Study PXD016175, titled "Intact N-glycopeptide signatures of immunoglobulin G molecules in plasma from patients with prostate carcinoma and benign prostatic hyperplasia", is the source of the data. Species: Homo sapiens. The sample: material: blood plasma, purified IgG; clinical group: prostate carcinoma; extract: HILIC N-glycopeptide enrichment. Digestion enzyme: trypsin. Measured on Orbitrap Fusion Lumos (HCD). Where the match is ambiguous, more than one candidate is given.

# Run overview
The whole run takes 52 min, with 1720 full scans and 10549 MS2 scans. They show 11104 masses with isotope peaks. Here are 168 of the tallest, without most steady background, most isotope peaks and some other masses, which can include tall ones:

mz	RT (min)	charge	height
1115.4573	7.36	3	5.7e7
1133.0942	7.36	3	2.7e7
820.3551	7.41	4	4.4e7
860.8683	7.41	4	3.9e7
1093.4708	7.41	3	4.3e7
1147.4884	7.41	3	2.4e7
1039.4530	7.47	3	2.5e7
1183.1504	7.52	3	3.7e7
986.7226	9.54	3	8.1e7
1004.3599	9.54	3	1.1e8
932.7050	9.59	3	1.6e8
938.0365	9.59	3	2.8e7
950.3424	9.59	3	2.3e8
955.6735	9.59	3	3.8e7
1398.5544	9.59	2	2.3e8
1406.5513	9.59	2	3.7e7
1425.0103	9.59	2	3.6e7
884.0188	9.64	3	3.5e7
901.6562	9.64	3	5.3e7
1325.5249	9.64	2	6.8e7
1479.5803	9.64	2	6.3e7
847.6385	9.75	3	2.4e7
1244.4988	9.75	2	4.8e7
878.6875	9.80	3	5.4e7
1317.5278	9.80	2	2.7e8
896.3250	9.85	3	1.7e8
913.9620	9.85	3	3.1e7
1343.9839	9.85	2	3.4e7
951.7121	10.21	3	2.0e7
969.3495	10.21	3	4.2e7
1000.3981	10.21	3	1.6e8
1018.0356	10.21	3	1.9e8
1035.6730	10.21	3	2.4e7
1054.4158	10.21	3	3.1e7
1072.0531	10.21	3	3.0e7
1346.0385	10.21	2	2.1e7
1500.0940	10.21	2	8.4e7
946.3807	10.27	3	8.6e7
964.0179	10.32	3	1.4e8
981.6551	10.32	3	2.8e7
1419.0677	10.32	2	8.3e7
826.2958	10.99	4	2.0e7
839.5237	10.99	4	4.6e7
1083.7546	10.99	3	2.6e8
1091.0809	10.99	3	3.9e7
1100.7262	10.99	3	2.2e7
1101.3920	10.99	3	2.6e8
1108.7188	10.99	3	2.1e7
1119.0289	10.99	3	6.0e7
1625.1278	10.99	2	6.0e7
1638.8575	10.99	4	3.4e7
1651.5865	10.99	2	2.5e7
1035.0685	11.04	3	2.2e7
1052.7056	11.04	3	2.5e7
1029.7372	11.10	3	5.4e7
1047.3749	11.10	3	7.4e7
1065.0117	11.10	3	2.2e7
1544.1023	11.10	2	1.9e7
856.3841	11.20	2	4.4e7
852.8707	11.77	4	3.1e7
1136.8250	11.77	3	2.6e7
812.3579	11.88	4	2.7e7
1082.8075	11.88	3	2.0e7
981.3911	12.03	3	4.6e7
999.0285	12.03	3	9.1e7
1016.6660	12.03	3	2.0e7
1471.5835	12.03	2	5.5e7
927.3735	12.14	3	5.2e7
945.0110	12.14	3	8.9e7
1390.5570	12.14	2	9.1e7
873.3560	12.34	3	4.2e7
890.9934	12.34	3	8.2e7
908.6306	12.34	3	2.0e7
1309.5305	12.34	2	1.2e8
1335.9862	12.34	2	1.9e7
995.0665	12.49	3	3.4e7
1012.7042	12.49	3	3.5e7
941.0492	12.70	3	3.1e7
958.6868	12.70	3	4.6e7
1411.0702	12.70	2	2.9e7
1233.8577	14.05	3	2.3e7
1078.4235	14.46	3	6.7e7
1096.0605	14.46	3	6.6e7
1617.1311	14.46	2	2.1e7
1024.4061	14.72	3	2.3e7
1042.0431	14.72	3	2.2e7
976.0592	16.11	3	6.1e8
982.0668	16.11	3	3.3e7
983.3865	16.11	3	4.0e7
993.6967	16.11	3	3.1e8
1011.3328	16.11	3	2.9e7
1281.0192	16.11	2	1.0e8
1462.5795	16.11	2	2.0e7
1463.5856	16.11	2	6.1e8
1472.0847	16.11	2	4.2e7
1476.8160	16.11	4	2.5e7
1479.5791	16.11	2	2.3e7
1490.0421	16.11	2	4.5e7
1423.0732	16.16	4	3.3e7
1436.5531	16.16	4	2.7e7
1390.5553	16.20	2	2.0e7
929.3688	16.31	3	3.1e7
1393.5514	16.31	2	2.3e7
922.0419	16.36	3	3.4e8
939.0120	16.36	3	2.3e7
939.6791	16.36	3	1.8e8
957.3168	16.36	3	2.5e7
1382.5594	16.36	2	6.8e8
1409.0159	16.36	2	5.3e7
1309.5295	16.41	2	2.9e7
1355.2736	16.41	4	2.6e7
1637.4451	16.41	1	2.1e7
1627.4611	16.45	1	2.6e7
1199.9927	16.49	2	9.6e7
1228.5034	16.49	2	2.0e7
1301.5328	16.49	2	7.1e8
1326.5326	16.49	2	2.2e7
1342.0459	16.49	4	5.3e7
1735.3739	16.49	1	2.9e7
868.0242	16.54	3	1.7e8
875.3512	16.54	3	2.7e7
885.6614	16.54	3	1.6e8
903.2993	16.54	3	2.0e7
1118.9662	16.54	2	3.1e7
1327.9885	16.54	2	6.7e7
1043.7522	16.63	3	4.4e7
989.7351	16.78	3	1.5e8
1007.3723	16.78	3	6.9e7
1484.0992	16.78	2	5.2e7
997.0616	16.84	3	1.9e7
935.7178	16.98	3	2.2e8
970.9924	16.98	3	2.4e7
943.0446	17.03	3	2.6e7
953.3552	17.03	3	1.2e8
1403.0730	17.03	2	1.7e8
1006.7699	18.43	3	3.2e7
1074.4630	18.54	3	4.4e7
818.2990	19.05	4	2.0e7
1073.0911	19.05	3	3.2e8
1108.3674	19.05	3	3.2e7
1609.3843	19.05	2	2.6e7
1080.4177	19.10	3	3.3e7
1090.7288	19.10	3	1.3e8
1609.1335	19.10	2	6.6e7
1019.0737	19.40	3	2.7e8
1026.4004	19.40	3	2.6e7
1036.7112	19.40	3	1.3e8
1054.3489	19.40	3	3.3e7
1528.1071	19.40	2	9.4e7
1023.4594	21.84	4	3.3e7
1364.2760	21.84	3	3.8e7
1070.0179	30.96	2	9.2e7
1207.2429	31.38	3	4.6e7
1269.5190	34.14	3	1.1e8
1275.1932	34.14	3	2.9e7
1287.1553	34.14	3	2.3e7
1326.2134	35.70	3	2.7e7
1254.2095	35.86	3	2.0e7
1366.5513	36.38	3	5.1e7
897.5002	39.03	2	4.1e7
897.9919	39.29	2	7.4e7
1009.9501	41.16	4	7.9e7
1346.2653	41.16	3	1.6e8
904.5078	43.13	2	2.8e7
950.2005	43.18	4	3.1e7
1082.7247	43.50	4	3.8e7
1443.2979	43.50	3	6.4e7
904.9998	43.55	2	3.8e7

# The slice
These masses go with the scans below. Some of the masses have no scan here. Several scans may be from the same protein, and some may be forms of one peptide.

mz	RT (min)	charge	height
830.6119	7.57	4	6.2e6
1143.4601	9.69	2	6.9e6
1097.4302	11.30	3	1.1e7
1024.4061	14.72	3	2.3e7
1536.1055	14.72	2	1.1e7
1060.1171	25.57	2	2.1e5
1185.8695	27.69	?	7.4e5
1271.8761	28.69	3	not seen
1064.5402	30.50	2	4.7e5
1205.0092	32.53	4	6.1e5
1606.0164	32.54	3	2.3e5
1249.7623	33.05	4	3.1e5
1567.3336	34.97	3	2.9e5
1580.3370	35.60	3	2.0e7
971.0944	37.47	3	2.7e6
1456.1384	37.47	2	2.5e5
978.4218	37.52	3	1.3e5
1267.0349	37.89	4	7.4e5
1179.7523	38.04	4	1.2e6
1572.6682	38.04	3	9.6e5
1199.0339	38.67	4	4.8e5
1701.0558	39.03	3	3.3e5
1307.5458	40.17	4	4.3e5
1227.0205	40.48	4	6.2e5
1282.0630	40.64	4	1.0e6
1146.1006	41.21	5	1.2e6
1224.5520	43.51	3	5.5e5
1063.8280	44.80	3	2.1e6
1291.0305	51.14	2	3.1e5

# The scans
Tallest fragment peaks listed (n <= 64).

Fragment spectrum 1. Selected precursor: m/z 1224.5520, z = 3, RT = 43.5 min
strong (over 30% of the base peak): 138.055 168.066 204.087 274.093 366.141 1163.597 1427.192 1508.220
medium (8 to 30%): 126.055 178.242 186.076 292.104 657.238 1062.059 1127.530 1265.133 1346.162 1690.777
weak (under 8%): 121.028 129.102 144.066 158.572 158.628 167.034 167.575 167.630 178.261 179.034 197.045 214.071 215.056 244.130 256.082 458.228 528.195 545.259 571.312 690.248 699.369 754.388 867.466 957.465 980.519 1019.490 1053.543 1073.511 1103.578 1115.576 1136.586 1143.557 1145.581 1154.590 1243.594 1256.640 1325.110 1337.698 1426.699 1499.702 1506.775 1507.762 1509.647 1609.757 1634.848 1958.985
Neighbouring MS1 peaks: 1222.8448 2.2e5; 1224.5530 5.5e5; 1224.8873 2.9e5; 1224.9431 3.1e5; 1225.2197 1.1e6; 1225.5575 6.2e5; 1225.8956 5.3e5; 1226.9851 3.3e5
Suggested sequence: VDKDLQSLEDILHQVEN[Glycan:HexNAc3Hex4NeuAc1]K
Confidence: probable
Protein: Fibrinogen gamma chain (FGG, P02679)
Ions assigned:
129.102,y1-H2O
138.055,oxonium HexNAc fragment
144.066,oxonium HexNAc fragment
168.066,oxonium HexNAc-2H2O
186.076,oxonium HexNAc-H2O
204.087,oxonium HexNAc
244.130,y2-NH3
274.093,oxonium NeuAc-H2O
292.104,oxonium NeuAc
366.141,oxonium HexHexNAc
458.228,b4
528.195,oxonium Hex2HexNAc
571.312,b5
657.238,oxonium HexHexNAcNeuAc
699.369,b6
754.388,y6
867.466,y7
1062.059,Y0²⁺
1143.557,b10
1163.597,Y1²⁺
1256.640,b11
1265.133,Y2²⁺
1337.698,y11
1346.162,Y3²⁺
1427.192,Y4²⁺
1506.775,b13
1508.220,Y5²⁺
1634.848,b14
1958.985,b17-H2O

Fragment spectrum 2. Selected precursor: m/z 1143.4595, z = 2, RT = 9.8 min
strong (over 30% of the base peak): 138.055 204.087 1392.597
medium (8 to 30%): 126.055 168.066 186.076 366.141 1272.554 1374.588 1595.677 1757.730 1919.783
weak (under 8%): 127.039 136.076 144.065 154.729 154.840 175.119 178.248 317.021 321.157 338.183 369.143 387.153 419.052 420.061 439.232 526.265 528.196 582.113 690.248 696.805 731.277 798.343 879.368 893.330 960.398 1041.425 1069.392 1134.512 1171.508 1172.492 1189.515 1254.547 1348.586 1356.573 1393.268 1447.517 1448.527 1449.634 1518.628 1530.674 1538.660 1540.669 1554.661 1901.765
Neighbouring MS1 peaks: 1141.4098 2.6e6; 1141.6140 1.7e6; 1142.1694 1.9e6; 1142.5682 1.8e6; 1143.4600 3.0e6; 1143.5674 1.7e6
Suggested sequence: EEQYNSTYR with an N-glycan of about 1095 Da, composition not settled, taking the precursor as the M+1 isotope peak
Confidence: probable
Protein: Immunoglobulin gamma-1 heavy chain (P0DOX5) (or a close relative)
Ions assigned:
136.076,immonium Y
138.055,oxonium HexNAc fragment
144.065,oxonium HexNAc fragment
168.066,oxonium HexNAc-2H2O
175.119,y1
186.076,oxonium HexNAc-H2O
204.087,oxonium HexNAc
321.157,y2-NH3
338.183,y2
366.141,oxonium HexHexNAc
369.143,b3-H2O
387.153,b3
439.232,y3
526.265,y4
528.196,oxonium Hex2HexNAc
696.805,Y1²⁺
798.343,Y2²⁺
879.368,Y3²⁺
960.398,Y4²⁺
1041.425,Y5²⁺
1189.515,Y0
1392.597,Y1
1595.677,Y2
1757.730,Y3
1919.783,Y4

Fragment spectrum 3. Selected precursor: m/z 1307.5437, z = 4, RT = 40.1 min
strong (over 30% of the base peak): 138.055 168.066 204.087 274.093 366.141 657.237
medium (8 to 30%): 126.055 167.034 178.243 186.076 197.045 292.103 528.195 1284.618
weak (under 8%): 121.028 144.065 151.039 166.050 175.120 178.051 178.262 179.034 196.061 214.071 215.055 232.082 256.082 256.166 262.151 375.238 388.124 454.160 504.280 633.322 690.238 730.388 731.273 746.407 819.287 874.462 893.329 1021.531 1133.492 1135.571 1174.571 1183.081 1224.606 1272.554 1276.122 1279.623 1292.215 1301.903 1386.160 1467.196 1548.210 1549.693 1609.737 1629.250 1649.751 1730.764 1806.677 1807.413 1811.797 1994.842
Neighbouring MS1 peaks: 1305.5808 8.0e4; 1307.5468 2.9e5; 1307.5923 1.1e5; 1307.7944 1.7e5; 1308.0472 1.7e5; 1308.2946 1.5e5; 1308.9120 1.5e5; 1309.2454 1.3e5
Suggested sequence: AALAAFNAQNN[Glycan:HexNAc5Hex6NeuAc3]GSNFQLEEISR picked at isotope +1
Confidence: probable
Protein: Alpha-2-HS-glycoprotein (AHSG, P02765)
Ions assigned:
138.055,oxonium HexNAc fragment
144.065,oxonium HexNAc fragment
168.066,oxonium HexNAc-2H2O
175.120,y1
186.076,oxonium HexNAc-H2O
204.087,oxonium HexNAc
256.166,b3
262.151,y2
274.093,oxonium NeuAc-H2O
292.103,oxonium NeuAc
366.141,oxonium HexHexNAc
375.238,y3
504.280,y4
528.195,oxonium Hex2HexNAc
633.322,y5
657.237,oxonium HexHexNAcNeuAc
730.388,b8
746.407,y6
874.462,y7
1021.531,y8
1135.571,y9
1183.081,Y0²⁺
1279.623,y11
1284.618,Y1²⁺
1386.160,Y2²⁺
1467.196,Y3²⁺
1548.210,Y4²⁺
1629.250,Y5²⁺

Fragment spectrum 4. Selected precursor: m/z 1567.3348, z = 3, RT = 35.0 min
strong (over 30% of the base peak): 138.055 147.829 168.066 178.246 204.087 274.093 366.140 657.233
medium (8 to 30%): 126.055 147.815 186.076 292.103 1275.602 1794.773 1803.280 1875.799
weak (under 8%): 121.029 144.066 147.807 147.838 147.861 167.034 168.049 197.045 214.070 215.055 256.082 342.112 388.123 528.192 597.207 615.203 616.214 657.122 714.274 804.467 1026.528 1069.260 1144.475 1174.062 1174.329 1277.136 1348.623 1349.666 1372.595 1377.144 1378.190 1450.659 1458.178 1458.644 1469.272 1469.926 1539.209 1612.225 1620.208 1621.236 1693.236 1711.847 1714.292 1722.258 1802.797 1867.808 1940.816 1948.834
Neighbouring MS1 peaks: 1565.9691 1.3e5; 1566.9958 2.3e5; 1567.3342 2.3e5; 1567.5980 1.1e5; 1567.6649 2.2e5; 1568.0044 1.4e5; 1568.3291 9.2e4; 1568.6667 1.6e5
Suggested sequence: LAGKPTHVN[Glycan:HexNAc4Hex5Fuc1NeuAc2]VSVVMAEVDGTC[Carbamidomethyl]Y picked at isotope +2
Confidence: probable
Protein: Isoform 1 of Immunoglobulin heavy constant alpha 1 (IGHA1, P01876-1)
Ions assigned:
138.055,oxonium HexNAc fragment
144.066,oxonium HexNAc fragment
168.066,oxonium HexNAc-2H2O
186.076,oxonium HexNAc-H2O
204.087,oxonium HexNAc
274.093,oxonium NeuAc-H2O
292.103,oxonium NeuAc
342.112,y2
366.140,oxonium HexHexNAc
528.192,oxonium Hex2HexNAc
597.207,y5-H2O
615.203,y5
657.233,oxonium HexHexNAcNeuAc
714.274,y6
804.467,b8
1144.475,y10
1174.062,Y0²⁺
1275.602,Y1²⁺
1348.623,Y1+Fuc²⁺
1377.144,Y2²⁺
1458.178,Y3²⁺
1539.209,Y4²⁺
1620.208,Y5²⁺

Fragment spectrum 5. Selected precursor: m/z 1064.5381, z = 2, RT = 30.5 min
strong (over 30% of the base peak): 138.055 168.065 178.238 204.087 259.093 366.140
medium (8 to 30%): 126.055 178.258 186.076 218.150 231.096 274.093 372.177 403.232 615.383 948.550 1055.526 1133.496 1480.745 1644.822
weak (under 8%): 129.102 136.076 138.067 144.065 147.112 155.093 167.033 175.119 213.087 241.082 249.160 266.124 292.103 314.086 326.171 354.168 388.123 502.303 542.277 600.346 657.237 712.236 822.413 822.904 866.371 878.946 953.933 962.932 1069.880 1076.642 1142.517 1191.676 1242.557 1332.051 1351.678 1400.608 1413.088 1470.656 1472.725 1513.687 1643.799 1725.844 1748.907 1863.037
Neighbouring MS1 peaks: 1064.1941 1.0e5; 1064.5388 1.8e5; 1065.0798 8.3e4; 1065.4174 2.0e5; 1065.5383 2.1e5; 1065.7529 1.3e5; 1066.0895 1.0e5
Suggested sequence: EEIIYEC[Carbamidomethyl]DKGYILVGQAK
Confidence: secure
Protein: C4b-binding protein alpha chain (C4BPA, P04003)
Ions assigned:
129.102,y1-H2O
136.076,immonium Y
147.112,y1
218.150,y2
231.096,a2
241.082,b2-H2O
259.093,b2
354.168,b3-H2O
372.177,b3
403.232,y4
502.303,y5
615.383,y6
822.413,y14²⁺
878.946,y15²⁺
948.550,y9
1055.526,p-H2O²⁺
1076.642,y10
1191.676,y11
1400.608,b11
1480.745,y13
1513.687,b12
1643.799,y14
1725.844,b14

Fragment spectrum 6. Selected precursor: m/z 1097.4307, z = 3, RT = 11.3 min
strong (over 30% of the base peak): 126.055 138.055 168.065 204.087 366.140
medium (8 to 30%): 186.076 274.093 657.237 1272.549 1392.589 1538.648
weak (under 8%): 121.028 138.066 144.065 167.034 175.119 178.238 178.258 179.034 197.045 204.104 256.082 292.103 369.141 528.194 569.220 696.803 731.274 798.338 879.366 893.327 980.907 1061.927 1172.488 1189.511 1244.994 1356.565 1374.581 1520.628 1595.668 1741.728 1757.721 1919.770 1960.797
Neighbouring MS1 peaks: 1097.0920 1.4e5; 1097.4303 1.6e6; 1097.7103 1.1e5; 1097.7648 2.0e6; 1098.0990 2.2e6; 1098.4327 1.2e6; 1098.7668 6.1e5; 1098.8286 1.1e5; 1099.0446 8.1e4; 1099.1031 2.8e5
Suggested sequence: unidentified

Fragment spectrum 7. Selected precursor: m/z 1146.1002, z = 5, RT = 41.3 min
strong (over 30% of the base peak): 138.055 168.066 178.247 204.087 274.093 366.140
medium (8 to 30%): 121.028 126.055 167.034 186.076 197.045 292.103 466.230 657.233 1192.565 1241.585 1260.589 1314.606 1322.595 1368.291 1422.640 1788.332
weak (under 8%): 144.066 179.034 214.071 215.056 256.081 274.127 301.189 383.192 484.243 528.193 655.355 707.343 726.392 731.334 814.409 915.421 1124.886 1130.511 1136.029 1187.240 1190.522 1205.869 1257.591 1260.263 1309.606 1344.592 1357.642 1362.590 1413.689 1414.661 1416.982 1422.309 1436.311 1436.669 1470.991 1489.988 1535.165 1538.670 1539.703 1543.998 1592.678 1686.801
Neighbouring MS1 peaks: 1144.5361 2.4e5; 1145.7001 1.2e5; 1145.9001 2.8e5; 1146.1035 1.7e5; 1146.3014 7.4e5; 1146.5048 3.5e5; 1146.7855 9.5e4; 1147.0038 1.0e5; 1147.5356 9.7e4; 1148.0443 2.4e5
Suggested sequence: FSLLGHASISC[Carbamidomethyl]TVENETIGVWRPSPPTC[Carbamidomethyl]EK plus an N-glycan near 2353 Da; its composition is open, taking the precursor as the M+1 isotope peak
Confidence: probable
Protein: C4b-binding protein alpha chain (C4BPA, P04003)
Ions assigned:
138.055,oxonium HexNAc fragment
144.066,oxonium HexNAc fragment
168.066,oxonium HexNAc-2H2O
186.076,oxonium HexNAc-H2O
204.087,oxonium HexNAc
366.140,oxonium HexHexNAc
383.192,int(SPPT)
528.193,oxonium Hex2HexNAc
655.355,b6
707.343,y12²⁺
726.392,b7
731.334,y6
814.409,y14²⁺
915.421,y8
1124.886,Y0³⁺
1192.565,Y1³⁺
1257.591,y10
1260.263,Y2³⁺
1260.589,Y2³⁺ iso1
1368.291,Y4³⁺
1413.689,y12
1422.309,Y5³⁺
1422.640,Y5³⁺ iso1
1686.801,Y0²⁺
1788.332,Y1²⁺

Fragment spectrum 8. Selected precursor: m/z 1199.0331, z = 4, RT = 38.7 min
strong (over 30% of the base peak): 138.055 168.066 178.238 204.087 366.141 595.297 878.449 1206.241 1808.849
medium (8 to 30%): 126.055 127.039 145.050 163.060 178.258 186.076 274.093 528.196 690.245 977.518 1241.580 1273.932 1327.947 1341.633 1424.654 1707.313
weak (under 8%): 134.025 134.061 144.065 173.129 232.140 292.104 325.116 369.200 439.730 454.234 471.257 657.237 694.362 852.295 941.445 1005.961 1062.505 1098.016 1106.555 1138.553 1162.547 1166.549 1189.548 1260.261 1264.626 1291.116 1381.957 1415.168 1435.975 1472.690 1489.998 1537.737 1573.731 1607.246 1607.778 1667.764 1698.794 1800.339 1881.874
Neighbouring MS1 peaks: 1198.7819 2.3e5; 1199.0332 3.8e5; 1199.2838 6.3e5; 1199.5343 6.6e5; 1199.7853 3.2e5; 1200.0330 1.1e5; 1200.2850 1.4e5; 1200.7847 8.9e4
Suggested sequence: SLGNVNFTVSAEALESQELC[Carbamidomethyl]GTEVPSVPEHGR, glycosylated (about 1378 Da of glycan, composition uncertain), taking the precursor as the M+1 isotope peak
Confidence: probable
Protein: Alpha-2-macroglobulin (A2M, P01023)
Ions assigned:
138.055,oxonium HexNAc fragment
144.065,oxonium HexNAc fragment
168.066,oxonium HexNAc-2H2O
173.129,a2
186.076,oxonium HexNAc-H2O
204.087,oxonium HexNAc
232.140,y2
366.141,oxonium HexHexNAc
369.200,y3
439.730,y8²⁺
454.234,b5-NH3
471.257,b5
528.196,oxonium Hex2HexNAc
595.297,y5
694.362,y6
878.449,y8
941.445,y17²⁺
977.518,y9
1005.961,y18²⁺
1062.505,y19²⁺
1098.016,y20²⁺
1106.555,y10
1138.553,Y0³⁺
1162.547,y21²⁺
1189.548,y22-NH3²⁺
1206.241,Y1³⁺
1241.580,y23²⁺
1264.626,y12
1273.932,Y2³⁺
1291.116,y24²⁺
1327.947,Y3³⁺
1341.633,y25²⁺
1381.957,Y4³⁺
1415.168,y26²⁺
1424.654,y13
1435.975,Y5³⁺
1537.737,y14
1607.246,y30²⁺
1707.313,Y0²⁺
1808.849,Y1²⁺
1881.874,y17

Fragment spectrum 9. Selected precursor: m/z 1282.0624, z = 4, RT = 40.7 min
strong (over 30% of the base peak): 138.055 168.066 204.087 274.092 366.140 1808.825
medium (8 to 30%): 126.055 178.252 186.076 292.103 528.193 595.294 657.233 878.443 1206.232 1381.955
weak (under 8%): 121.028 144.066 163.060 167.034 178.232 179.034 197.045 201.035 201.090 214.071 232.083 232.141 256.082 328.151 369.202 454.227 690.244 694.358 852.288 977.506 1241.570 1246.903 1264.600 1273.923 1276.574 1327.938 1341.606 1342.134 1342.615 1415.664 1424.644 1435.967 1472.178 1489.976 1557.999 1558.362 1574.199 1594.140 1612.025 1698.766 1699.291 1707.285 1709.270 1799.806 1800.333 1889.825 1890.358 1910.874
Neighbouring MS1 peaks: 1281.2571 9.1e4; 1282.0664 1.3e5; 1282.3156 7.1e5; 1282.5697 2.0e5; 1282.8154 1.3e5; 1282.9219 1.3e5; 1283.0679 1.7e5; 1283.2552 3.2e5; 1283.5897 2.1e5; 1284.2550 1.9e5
Suggested sequence: SLGNVNFTVSAEALESQELC[Carbamidomethyl]GTEVPSVPEHGR plus an N-glycan near 1712 Da; its composition is open
Confidence: probable
Protein: Alpha-2-macroglobulin (A2M, P01023)
Ions assigned:
138.055,oxonium HexNAc fragment
144.066,oxonium HexNAc fragment
168.066,oxonium HexNAc-2H2O
186.076,oxonium HexNAc-H2O
204.087,oxonium HexNAc
232.141,y2
366.140,oxonium HexHexNAc
369.202,y3
454.227,b5-NH3
528.193,oxonium Hex2HexNAc
595.294,y5
694.358,y6
878.443,y8
977.506,y9
1206.232,Y1³⁺
1241.570,y23²⁺
1273.923,Y2³⁺
1327.938,Y3³⁺
1381.955,Y4³⁺
1424.644,y13
1435.967,Y5³⁺
1472.178,y27²⁺
1707.285,Y0²⁺
1808.825,Y1²⁺

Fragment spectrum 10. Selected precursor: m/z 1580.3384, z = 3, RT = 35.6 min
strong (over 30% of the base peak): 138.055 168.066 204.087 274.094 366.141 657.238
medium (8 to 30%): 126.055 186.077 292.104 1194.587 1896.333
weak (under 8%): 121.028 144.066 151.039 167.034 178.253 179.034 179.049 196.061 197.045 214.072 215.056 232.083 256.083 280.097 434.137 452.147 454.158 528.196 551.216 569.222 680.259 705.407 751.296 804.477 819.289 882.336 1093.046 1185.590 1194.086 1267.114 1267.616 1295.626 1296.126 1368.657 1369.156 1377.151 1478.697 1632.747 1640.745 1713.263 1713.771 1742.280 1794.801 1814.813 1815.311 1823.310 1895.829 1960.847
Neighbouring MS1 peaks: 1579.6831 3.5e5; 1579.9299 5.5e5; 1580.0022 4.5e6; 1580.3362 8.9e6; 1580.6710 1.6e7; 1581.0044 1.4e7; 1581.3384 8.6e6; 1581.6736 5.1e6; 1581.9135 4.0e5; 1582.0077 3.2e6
Suggested sequence: unassigned

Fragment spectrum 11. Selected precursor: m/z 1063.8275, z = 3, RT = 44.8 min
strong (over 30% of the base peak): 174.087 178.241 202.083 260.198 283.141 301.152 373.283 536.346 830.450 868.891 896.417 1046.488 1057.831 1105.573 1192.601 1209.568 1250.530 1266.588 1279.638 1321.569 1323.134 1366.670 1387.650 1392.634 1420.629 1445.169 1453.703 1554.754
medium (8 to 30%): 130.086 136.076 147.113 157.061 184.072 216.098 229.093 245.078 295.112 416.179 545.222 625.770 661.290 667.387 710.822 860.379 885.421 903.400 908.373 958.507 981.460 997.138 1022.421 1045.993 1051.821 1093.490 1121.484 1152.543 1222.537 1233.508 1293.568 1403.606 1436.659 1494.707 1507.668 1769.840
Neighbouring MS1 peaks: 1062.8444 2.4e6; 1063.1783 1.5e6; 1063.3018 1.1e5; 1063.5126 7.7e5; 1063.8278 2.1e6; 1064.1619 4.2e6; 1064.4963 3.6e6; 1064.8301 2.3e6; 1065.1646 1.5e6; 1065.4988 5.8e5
Suggested sequence: NSVDELNNNVEAVSQTSSSSFQYMYLLK plus a sodium ion in place of a proton (+21.982 Da), site not determined
Confidence: probable
Protein: Fibrinogen beta chain (FGB, P02675)
Ions assigned:
130.086,y1-NH3
136.076,immonium Y
147.113,y1
174.087,a2
184.072,b2-H2O
202.083,b2
216.098,int(SQ)
229.093,int(NN)
245.078,int(DE)
260.198,y2
283.141,b3-H2O
295.112,int(YM)
301.152,b3
373.283,y3
416.179,b4
536.346,y4
545.222,b5
667.387,y5
830.450,y6
885.421,y15²⁺
958.507,y7
1045.993,y18²⁺
1046.488,y18²⁺ iso1
1057.831,p-H2O³⁺
1105.573,y8
1152.543,y20²⁺
1192.601,y9
1209.568,y21²⁺
1222.537,a11
1233.508,b11-NH3
1250.530,b11
1266.588,y22²⁺
1279.638,y10
1293.568,a12
1321.569,b12
1323.134,y23²⁺
1366.670,y11
1387.650,y24²⁺
1392.634,a13
1403.606,b13-NH3
1420.629,b13
1436.659,y12-NH3
1445.169,y25²⁺
1453.703,y12
1494.707,y26²⁺
1507.668,b14
1554.754,y13
1769.840,y15

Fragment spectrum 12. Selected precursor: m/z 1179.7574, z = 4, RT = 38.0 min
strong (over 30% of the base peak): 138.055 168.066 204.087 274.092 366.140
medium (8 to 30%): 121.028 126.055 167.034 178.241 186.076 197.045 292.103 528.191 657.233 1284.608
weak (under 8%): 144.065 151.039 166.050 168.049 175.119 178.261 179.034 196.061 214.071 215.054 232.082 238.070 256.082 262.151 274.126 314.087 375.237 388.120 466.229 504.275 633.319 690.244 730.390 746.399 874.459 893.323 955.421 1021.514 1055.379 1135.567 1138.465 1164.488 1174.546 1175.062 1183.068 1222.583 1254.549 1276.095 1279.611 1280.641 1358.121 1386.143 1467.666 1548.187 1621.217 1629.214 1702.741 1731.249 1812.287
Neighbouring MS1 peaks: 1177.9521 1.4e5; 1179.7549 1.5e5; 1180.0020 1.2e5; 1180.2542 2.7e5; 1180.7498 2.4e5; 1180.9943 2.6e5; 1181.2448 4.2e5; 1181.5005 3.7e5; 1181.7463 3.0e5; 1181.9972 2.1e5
Suggested sequence: AALAAFNAQNNGSNFQLEEISR carrying about 2351 Da of N-glycan of unsettled composition
Confidence: probable
Protein: Alpha-2-HS-glycoprotein (AHSG, P02765)
Ions assigned:
138.055,oxonium HexNAc fragment
144.065,oxonium HexNAc fragment
168.066,oxonium HexNAc-2H2O
175.119,y1
186.076,oxonium HexNAc-H2O
204.087,oxonium HexNAc
262.151,y2
274.092,oxonium NeuAc-H2O
292.103,oxonium NeuAc
366.140,oxonium HexHexNAc
375.237,y3
504.275,y4
528.191,oxonium Hex2HexNAc
633.319,y5
657.233,oxonium HexHexNAcNeuAc
730.390,b8
746.399,y6
874.459,y7
1021.514,y8
1135.567,y9
1183.068,Y0²⁺
1222.583,y10
1279.611,y11
1284.608,Y1²⁺
1386.143,Y2²⁺
1548.187,Y4²⁺
1629.214,Y5²⁺

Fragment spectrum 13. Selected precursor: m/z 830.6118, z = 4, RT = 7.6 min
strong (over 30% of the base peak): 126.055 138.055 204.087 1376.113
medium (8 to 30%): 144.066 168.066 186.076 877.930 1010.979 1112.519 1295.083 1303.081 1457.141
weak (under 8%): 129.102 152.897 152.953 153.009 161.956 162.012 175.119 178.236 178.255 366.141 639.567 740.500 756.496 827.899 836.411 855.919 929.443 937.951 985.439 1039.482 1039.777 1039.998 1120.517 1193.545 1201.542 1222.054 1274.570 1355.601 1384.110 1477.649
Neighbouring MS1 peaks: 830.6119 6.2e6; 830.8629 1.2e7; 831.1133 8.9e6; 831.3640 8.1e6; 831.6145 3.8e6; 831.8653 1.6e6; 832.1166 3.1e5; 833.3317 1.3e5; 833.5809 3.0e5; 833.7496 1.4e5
Suggested sequence: unassigned

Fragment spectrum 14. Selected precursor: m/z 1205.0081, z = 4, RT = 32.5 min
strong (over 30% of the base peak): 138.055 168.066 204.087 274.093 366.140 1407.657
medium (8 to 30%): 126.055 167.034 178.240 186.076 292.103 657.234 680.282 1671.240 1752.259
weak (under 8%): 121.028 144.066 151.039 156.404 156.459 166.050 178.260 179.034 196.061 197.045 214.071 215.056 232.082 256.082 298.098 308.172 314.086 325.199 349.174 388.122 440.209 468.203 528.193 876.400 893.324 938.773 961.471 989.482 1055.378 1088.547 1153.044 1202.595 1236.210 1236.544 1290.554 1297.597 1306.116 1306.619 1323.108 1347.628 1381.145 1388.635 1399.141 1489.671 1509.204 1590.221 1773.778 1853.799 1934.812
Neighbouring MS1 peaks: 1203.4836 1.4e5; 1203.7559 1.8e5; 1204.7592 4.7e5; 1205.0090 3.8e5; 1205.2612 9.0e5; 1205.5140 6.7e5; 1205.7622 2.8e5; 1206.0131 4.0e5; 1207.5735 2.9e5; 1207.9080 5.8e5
Suggested sequence: LGHC[Carbamidomethyl]PDPVLVNGEFSSSGPVN[Glycan:HexNAc4Hex5NeuAc2]VSDK picked at isotope +1
Confidence: probable
Protein: C4b-binding protein beta chain (C4BPB, P20851)
Ions assigned:
138.055,oxonium HexNAc fragment
144.066,oxonium HexNAc fragment
168.066,oxonium HexNAc-2H2O
186.076,oxonium HexNAc-H2O
204.087,oxonium HexNAc
274.093,oxonium NeuAc-H2O
292.103,oxonium NeuAc
298.098,int(HC[Carbamidomethyl])
308.172,b3
349.174,y3
366.140,oxonium HexHexNAc
440.209,a4
468.203,b4
528.193,oxonium Hex2HexNAc
657.234,oxonium HexHexNAcNeuAc
680.282,b6
876.400,b8
938.773,Y1³⁺
989.482,b9
1088.547,b10
1202.595,b11
1306.116,Y0²⁺
1306.619,Y0²⁺ iso1
1407.657,Y1²⁺
1509.204,Y2²⁺
1590.221,Y3²⁺
1671.240,Y4²⁺
1752.259,Y5²⁺

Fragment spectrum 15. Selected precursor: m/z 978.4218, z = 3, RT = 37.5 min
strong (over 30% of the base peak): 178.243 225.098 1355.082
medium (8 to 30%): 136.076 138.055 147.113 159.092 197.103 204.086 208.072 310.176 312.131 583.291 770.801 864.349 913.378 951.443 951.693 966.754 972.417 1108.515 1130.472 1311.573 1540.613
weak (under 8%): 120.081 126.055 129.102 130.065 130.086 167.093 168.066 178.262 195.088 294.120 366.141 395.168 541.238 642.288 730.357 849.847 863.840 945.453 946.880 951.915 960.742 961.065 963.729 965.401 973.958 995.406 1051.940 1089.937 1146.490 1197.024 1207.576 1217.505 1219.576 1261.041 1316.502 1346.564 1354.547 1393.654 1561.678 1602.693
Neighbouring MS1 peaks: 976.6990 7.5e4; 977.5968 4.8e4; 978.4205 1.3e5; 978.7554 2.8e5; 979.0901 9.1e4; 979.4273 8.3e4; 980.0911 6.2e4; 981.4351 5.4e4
Suggested sequence: SHSTQTLTC[Carbamidomethyl]NSDGEWVYNTFC[Carbamidomethyl]IYK and a sodium ion in place of a proton (+21.982 Da), position not fixed by the fragments
Confidence: probable
Protein: C4b-binding protein alpha chain (C4BPA, P04003)
Ions assigned:
120.081,immonium F
129.102,y1-H2O
130.086,y1-NH3
136.076,immonium Y
147.113,y1
159.092,immonium W
197.103,a2
225.098,b2
294.120,b3-H2O
310.176,y2
312.131,b3
395.168,b4-H2O
541.238,b5
583.291,y4
642.288,b6
730.357,y5
770.801,b14²⁺
863.840,b15²⁺
864.349,b15²⁺ iso1
913.378,b16²⁺
945.453,y7
972.417,p-H2O³⁺
1051.940,b18²⁺
1089.937,y17²⁺
1108.515,y8
1130.472,b10
1146.490,y18²⁺
1197.024,y19²⁺
1207.576,y9
1217.505,b11
1261.041,y20²⁺
1311.573,y21²⁺
1346.564,y22-NH3²⁺
1354.547,b12
1355.082,y22²⁺
1393.654,y10
1540.613,b14

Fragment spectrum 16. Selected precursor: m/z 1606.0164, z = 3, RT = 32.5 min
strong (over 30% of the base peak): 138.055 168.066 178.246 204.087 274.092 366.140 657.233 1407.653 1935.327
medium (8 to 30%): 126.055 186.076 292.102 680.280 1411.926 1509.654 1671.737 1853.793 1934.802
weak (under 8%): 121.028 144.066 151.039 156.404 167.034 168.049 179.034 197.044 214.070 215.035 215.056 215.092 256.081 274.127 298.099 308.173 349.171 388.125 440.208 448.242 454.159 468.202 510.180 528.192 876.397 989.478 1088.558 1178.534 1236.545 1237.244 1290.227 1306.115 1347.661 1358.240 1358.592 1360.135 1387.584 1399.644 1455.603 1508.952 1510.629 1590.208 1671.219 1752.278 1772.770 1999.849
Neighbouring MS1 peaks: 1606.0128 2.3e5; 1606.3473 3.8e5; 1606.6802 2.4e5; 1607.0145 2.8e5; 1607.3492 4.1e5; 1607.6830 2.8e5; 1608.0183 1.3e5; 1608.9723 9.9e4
Suggested sequence: LGHC[Carbamidomethyl]PDPVLVNGEFSSSGPVN[Glycan:HexNAc4Hex5NeuAc2]VSDK
Confidence: probable
Protein: C4b-binding protein beta chain (C4BPB, P20851)
Ions assigned:
138.055,oxonium HexNAc fragment
144.066,oxonium HexNAc fragment
168.066,oxonium HexNAc-2H2O
186.076,oxonium HexNAc-H2O
204.087,oxonium HexNAc
274.092,oxonium NeuAc-H2O
274.127,b5-H2O²⁺
292.102,oxonium NeuAc
298.099,int(HC[Carbamidomethyl])
308.173,b3
349.171,y3
366.140,oxonium HexHexNAc
440.208,a4
448.242,y4
468.202,b4
510.180,int(HC[Carbamidomethyl]PD)
528.192,oxonium Hex2HexNAc
657.233,oxonium HexHexNAcNeuAc
680.280,b6
876.397,b8
989.478,b9
1088.558,b10
1306.115,Y0²⁺
1407.653,Y1²⁺
1590.208,Y3²⁺
1752.278,Y5²⁺

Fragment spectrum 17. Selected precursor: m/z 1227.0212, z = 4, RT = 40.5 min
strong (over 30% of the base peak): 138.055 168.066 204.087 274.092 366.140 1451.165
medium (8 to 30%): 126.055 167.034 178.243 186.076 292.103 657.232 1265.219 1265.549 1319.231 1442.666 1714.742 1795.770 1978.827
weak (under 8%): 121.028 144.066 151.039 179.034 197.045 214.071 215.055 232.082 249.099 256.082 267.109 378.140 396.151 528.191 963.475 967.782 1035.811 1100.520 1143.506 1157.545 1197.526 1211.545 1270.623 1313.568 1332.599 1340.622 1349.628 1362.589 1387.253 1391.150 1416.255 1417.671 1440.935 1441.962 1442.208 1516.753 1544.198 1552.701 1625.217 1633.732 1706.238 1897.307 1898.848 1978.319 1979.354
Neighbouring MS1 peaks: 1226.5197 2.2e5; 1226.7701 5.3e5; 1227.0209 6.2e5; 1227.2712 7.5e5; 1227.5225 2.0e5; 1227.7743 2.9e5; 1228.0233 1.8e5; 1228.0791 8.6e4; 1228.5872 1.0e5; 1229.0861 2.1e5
Suggested sequence: EHEAQSN[Glycan:HexNAc4Hex5NeuAc2]ASLDVFLGHTNVEELMK picked at isotope +2
Confidence: probable
Protein: Complement C1r subcomponent (C1R, P00736)
Ions assigned:
138.055,oxonium HexNAc fragment
144.066,oxonium HexNAc fragment
168.066,oxonium HexNAc-2H2O
186.076,oxonium HexNAc-H2O
204.087,oxonium HexNAc
249.099,b2-H2O
267.109,b2
274.092,oxonium NeuAc-H2O
292.103,oxonium NeuAc
366.140,oxonium HexHexNAc
378.140,b3-H2O
396.151,b3
528.191,oxonium Hex2HexNAc
657.232,oxonium HexHexNAcNeuAc
963.475,y8
967.782,Y1³⁺
1100.520,y9
1143.506,Y4³⁺
1157.545,y10
1197.526,Y5³⁺
1270.623,y11
1349.628,Y0²⁺
1451.165,Y1²⁺
1516.753,y13
1552.701,Y2²⁺
1633.732,Y3²⁺
1714.742,Y4²⁺
1795.770,Y5²⁺

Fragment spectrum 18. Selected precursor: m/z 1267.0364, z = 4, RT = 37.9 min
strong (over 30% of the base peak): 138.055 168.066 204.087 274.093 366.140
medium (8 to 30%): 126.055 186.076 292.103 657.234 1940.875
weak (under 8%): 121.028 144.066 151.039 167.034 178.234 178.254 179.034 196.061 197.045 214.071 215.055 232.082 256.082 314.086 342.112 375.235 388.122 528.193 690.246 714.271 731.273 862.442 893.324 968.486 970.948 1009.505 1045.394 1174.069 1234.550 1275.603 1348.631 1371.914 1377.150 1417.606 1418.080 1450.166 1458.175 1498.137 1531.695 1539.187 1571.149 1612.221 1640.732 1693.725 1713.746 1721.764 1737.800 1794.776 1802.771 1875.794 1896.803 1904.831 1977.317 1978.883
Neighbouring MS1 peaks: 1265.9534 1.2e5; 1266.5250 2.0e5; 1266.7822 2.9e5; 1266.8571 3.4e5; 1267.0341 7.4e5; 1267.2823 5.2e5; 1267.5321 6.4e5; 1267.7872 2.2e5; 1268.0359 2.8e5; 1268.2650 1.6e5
Suggested sequence: no peptide assigned

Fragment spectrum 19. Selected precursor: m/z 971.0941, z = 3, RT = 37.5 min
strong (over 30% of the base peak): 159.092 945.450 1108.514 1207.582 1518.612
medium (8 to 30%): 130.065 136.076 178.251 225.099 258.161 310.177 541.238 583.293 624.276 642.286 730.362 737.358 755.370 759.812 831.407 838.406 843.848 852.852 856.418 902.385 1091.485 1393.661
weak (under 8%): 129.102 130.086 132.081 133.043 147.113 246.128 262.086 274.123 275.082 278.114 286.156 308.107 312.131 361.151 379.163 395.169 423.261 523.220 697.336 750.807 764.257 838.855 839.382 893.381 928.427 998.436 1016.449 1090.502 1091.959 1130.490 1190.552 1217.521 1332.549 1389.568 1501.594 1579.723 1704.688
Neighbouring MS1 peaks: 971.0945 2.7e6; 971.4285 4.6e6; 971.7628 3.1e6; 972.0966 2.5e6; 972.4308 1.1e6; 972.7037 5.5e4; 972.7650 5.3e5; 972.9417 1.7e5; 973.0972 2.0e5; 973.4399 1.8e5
Against scan 15, the neutral mass is about 21.98 Da lighter. Recurring here: that scan's y1, y2, y4, y5, y7, y8, y9 and y10. Moved by the same mass, divided by the ion's charge: scan 15's b12 to 1332.549, b14 to 1518.612, b14²⁺ to 759.812, b15²⁺ to 852.852, b16²⁺ to 902.385.
Suggested sequence: SHSTQTLTC[Carbamidomethyl]NSDGEWVYNTFC[Carbamidomethyl]IYK
Confidence: secure
Protein: C4b-binding protein alpha chain (C4BPA, P04003)
Ions assigned:
129.102,y1-H2O
130.086,y1-NH3
133.043,immonium C(cam)
136.076,immonium Y
147.113,y1
159.092,immonium W
225.099,b2
246.128,int(C[Carbamidomethyl]I-CO)
258.161,int(WV-CO)
262.086,int(TC[Carbamidomethyl])
274.123,int(C[Carbamidomethyl]I)
275.082,int(C[Carbamidomethyl]N)
278.114,int(YN)
286.156,int(WV)
308.107,int(FC[Carbamidomethyl])
310.177,y2
312.131,b3
361.151,int(YNT-H2O)
379.163,int(YNT)
395.169,b4-H2O
423.261,y3
541.238,b5
583.293,y4
624.276,b6-H2O
642.286,b6
697.336,y10²⁺
730.362,y5
737.358,b7-H2O
750.807,b14-H2O²⁺
755.370,b7
759.812,b14²⁺
831.407,y6
838.406,b8-H2O
839.382,b8-NH3
843.848,b15-H2O²⁺
852.852,b15²⁺
856.418,b8
893.381,b16-H2O²⁺
902.385,b16²⁺
928.427,y7-NH3
945.450,y7
998.436,b9-H2O
1016.449,b9
1090.502,y8-H2O
1091.485,y8-NH3
1108.514,y8
1130.490,b10
1190.552,y9-NH3
1207.582,y9
1217.521,b11
1332.549,b12
1389.568,b13
1393.661,y10
1501.594,b14-NH3
1518.612,b14
1579.723,y12
1704.688,b15

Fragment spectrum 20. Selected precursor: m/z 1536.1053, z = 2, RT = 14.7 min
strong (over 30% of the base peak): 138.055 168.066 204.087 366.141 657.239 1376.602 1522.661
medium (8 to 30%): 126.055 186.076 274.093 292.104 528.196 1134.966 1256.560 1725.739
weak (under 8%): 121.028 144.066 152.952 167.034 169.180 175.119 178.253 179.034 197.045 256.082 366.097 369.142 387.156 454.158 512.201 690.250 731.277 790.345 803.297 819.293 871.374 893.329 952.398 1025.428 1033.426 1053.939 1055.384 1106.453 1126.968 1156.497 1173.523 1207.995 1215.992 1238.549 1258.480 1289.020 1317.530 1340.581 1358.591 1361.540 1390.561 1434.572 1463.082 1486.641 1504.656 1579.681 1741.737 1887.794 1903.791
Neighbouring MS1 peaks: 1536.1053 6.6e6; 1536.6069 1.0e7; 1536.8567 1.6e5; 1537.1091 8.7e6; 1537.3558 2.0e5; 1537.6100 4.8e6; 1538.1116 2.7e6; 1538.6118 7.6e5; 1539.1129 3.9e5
Suggested sequence: EEQFN[Glycan:HexNAc4Hex4Fuc1NeuAc1]STYR
Confidence: probable
Protein: Immunoglobulin heavy constant gamma 4 (IGHG4, P01861)
Ions assigned:
138.055,oxonium HexNAc fragment
144.066,oxonium HexNAc fragment
168.066,oxonium HexNAc-2H2O
175.119,y1
186.076,oxonium HexNAc-H2O
204.087,oxonium HexNAc
274.093,oxonium NeuAc-H2O
292.104,oxonium NeuAc
366.141,oxonium HexHexNAc
369.142,b3-H2O
387.156,b3
512.201,oxonium HexHexNAcFuc
528.196,oxonium Hex2HexNAc
657.239,oxonium HexHexNAcNeuAc
790.345,Y2²⁺
871.374,Y3²⁺
952.398,Y4²⁺
1033.426,Y5²⁺
1173.523,Y0
1376.602,Y1
1522.661,Y1+Fuc
1579.681,Y2
1725.739,Y2+Fuc
1741.737,Y3
1903.791,Y4

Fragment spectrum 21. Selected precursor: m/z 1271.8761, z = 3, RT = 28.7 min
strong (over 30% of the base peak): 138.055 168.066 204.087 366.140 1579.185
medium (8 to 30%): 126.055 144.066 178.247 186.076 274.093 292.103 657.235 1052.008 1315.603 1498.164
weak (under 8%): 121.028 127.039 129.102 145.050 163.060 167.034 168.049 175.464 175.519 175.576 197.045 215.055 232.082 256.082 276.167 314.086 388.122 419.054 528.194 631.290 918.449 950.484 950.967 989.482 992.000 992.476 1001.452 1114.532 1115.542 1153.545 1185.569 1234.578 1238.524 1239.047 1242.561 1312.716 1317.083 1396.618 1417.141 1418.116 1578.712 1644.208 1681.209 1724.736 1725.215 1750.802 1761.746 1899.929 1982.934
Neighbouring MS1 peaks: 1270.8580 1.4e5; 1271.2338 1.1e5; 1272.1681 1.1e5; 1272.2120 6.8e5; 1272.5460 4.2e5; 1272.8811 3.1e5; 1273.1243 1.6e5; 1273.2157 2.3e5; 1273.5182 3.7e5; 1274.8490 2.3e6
Suggested sequence: KVC[Carbamidomethyl]QDC[Carbamidomethyl]PLLAPLN[Glycan:HexNAc4Hex5NeuAc1]DTR
Confidence: probable
Protein: Alpha-2-HS-glycoprotein (AHSG, P02765)
Ions assigned:
138.055,oxonium HexNAc fragment
144.066,oxonium HexNAc fragment
168.066,oxonium HexNAc-2H2O
186.076,oxonium HexNAc-H2O
204.087,oxonium HexNAc
274.093,oxonium NeuAc-H2O
276.167,y2
292.103,oxonium NeuAc
366.140,oxonium HexHexNAc
528.194,oxonium Hex2HexNAc
631.290,b5
657.235,oxonium HexHexNAcNeuAc
950.484,Y0²⁺
1001.452,b8
1052.008,Y1²⁺
1114.532,b9
1115.542,b9 iso1
1153.545,Y2²⁺
1185.569,b10
1234.578,Y3²⁺
1315.603,Y4²⁺
1396.618,Y5²⁺
1899.929,Y0

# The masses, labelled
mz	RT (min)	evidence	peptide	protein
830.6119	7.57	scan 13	not assigned	-
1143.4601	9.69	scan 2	EEQYNSTYR with an N-glycan of about 1095 Da, composition not settled, taking the precursor as the M+1 isotope peak	Immunoglobulin gamma-1 heavy chain (P0DOX5) (or a close relative)
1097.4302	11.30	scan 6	not assigned	-
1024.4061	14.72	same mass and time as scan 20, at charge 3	EEQFN[Glycan:HexNAc4Hex4Fuc1NeuAc1]STYR	IGHG4
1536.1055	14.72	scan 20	EEQFN[Glycan:HexNAc4Hex4Fuc1NeuAc1]STYR	IGHG4
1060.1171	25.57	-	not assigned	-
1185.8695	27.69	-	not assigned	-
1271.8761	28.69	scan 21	KVC[Carbamidomethyl]QDC[Carbamidomethyl]PLLAPLN[Glycan:HexNAc4Hex5NeuAc1]DTR	AHSG
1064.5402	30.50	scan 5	EEIIYEC[Carbamidomethyl]DKGYILVGQAK	C4BPA
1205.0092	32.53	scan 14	LGHC[Carbamidomethyl]PDPVLVNGEFSSSGPVN[Glycan:HexNAc4Hex5NeuAc2]VSDK picked at isotope +1	C4BPB
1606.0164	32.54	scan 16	LGHC[Carbamidomethyl]PDPVLVNGEFSSSGPVN[Glycan:HexNAc4Hex5NeuAc2]VSDK	C4BPB
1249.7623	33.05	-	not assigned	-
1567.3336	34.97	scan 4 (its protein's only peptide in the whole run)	LAGKPTHVN[Glycan:HexNAc4Hex5Fuc1NeuAc2]VSVVMAEVDGTC[Carbamidomethyl]Y picked at isotope +2	IGHA1 (rests on one peptide)
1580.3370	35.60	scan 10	not assigned	-
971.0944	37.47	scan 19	SHSTQTLTC[Carbamidomethyl]NSDGEWVYNTFC[Carbamidomethyl]IYK	C4BPA
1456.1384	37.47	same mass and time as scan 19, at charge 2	SHSTQTLTC[Carbamidomethyl]NSDGEWVYNTFC[Carbamidomethyl]IYK	C4BPA
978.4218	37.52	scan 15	SHSTQTLTC[Carbamidomethyl]NSDGEWVYNTFC[Carbamidomethyl]IYK plus a sodium ion in place of a proton (+21.982 Da), site not determined	C4BPA
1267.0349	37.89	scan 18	not assigned	-
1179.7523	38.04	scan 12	AALAAFNAQNNGSNFQLEEISR, glycosylated (about 2351 Da of glycan, composition uncertain)	AHSG
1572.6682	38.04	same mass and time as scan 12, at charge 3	AALAAFNAQNNGSNFQLEEISR, glycosylated (about 2351 Da of glycan, composition uncertain)	AHSG
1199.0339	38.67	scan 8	SLGNVNFTVSAEALESQELC[Carbamidomethyl]GTEVPSVPEHGR with an N-glycan of about 1378 Da, composition not settled, taking the precursor as the M+1 isotope peak	A2M
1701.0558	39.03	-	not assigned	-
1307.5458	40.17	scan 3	AALAAFNAQNN[Glycan:HexNAc5Hex6NeuAc3]GSNFQLEEISR picked at isotope +1	AHSG
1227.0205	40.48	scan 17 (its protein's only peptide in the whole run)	EHEAQSN[Glycan:HexNAc4Hex5NeuAc2]ASLDVFLGHTNVEELMK picked at isotope +2	C1R (rests on one peptide)
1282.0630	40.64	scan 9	SLGNVNFTVSAEALESQELC[Carbamidomethyl]GTEVPSVPEHGR plus an N-glycan near 1712 Da; its composition is open	A2M
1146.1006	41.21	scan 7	FSLLGHASISC[Carbamidomethyl]TVENETIGVWRPSPPTC[Carbamidomethyl]EK plus an N-glycan near 2353 Da; its composition is open, taking the precursor as the M+1 isotope peak	C4BPA
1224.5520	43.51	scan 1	VDKDLQSLEDILHQVEN[Glycan:HexNAc3Hex4NeuAc1]K	FGG
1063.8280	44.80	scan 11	NSVDELNNNVEAVSQTSSSSFQYMYLLK plus a sodium ion in place of a proton (+21.982 Da), site not determined	FGB
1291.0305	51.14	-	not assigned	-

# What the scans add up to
- Scans 3, 12 and 21: 2 peptides of Alpha-2-HS-glycoprotein (AHSG, P02765). These scans cover residues 144-159 and 166-187 of its 367 residues.
- Scans 5, 7, 15 and 19: 3 peptides of C4b-binding protein alpha chain (C4BPA, P04003). These scans cover residues 88-111, 207-236 and 448-465 of its 597 residues.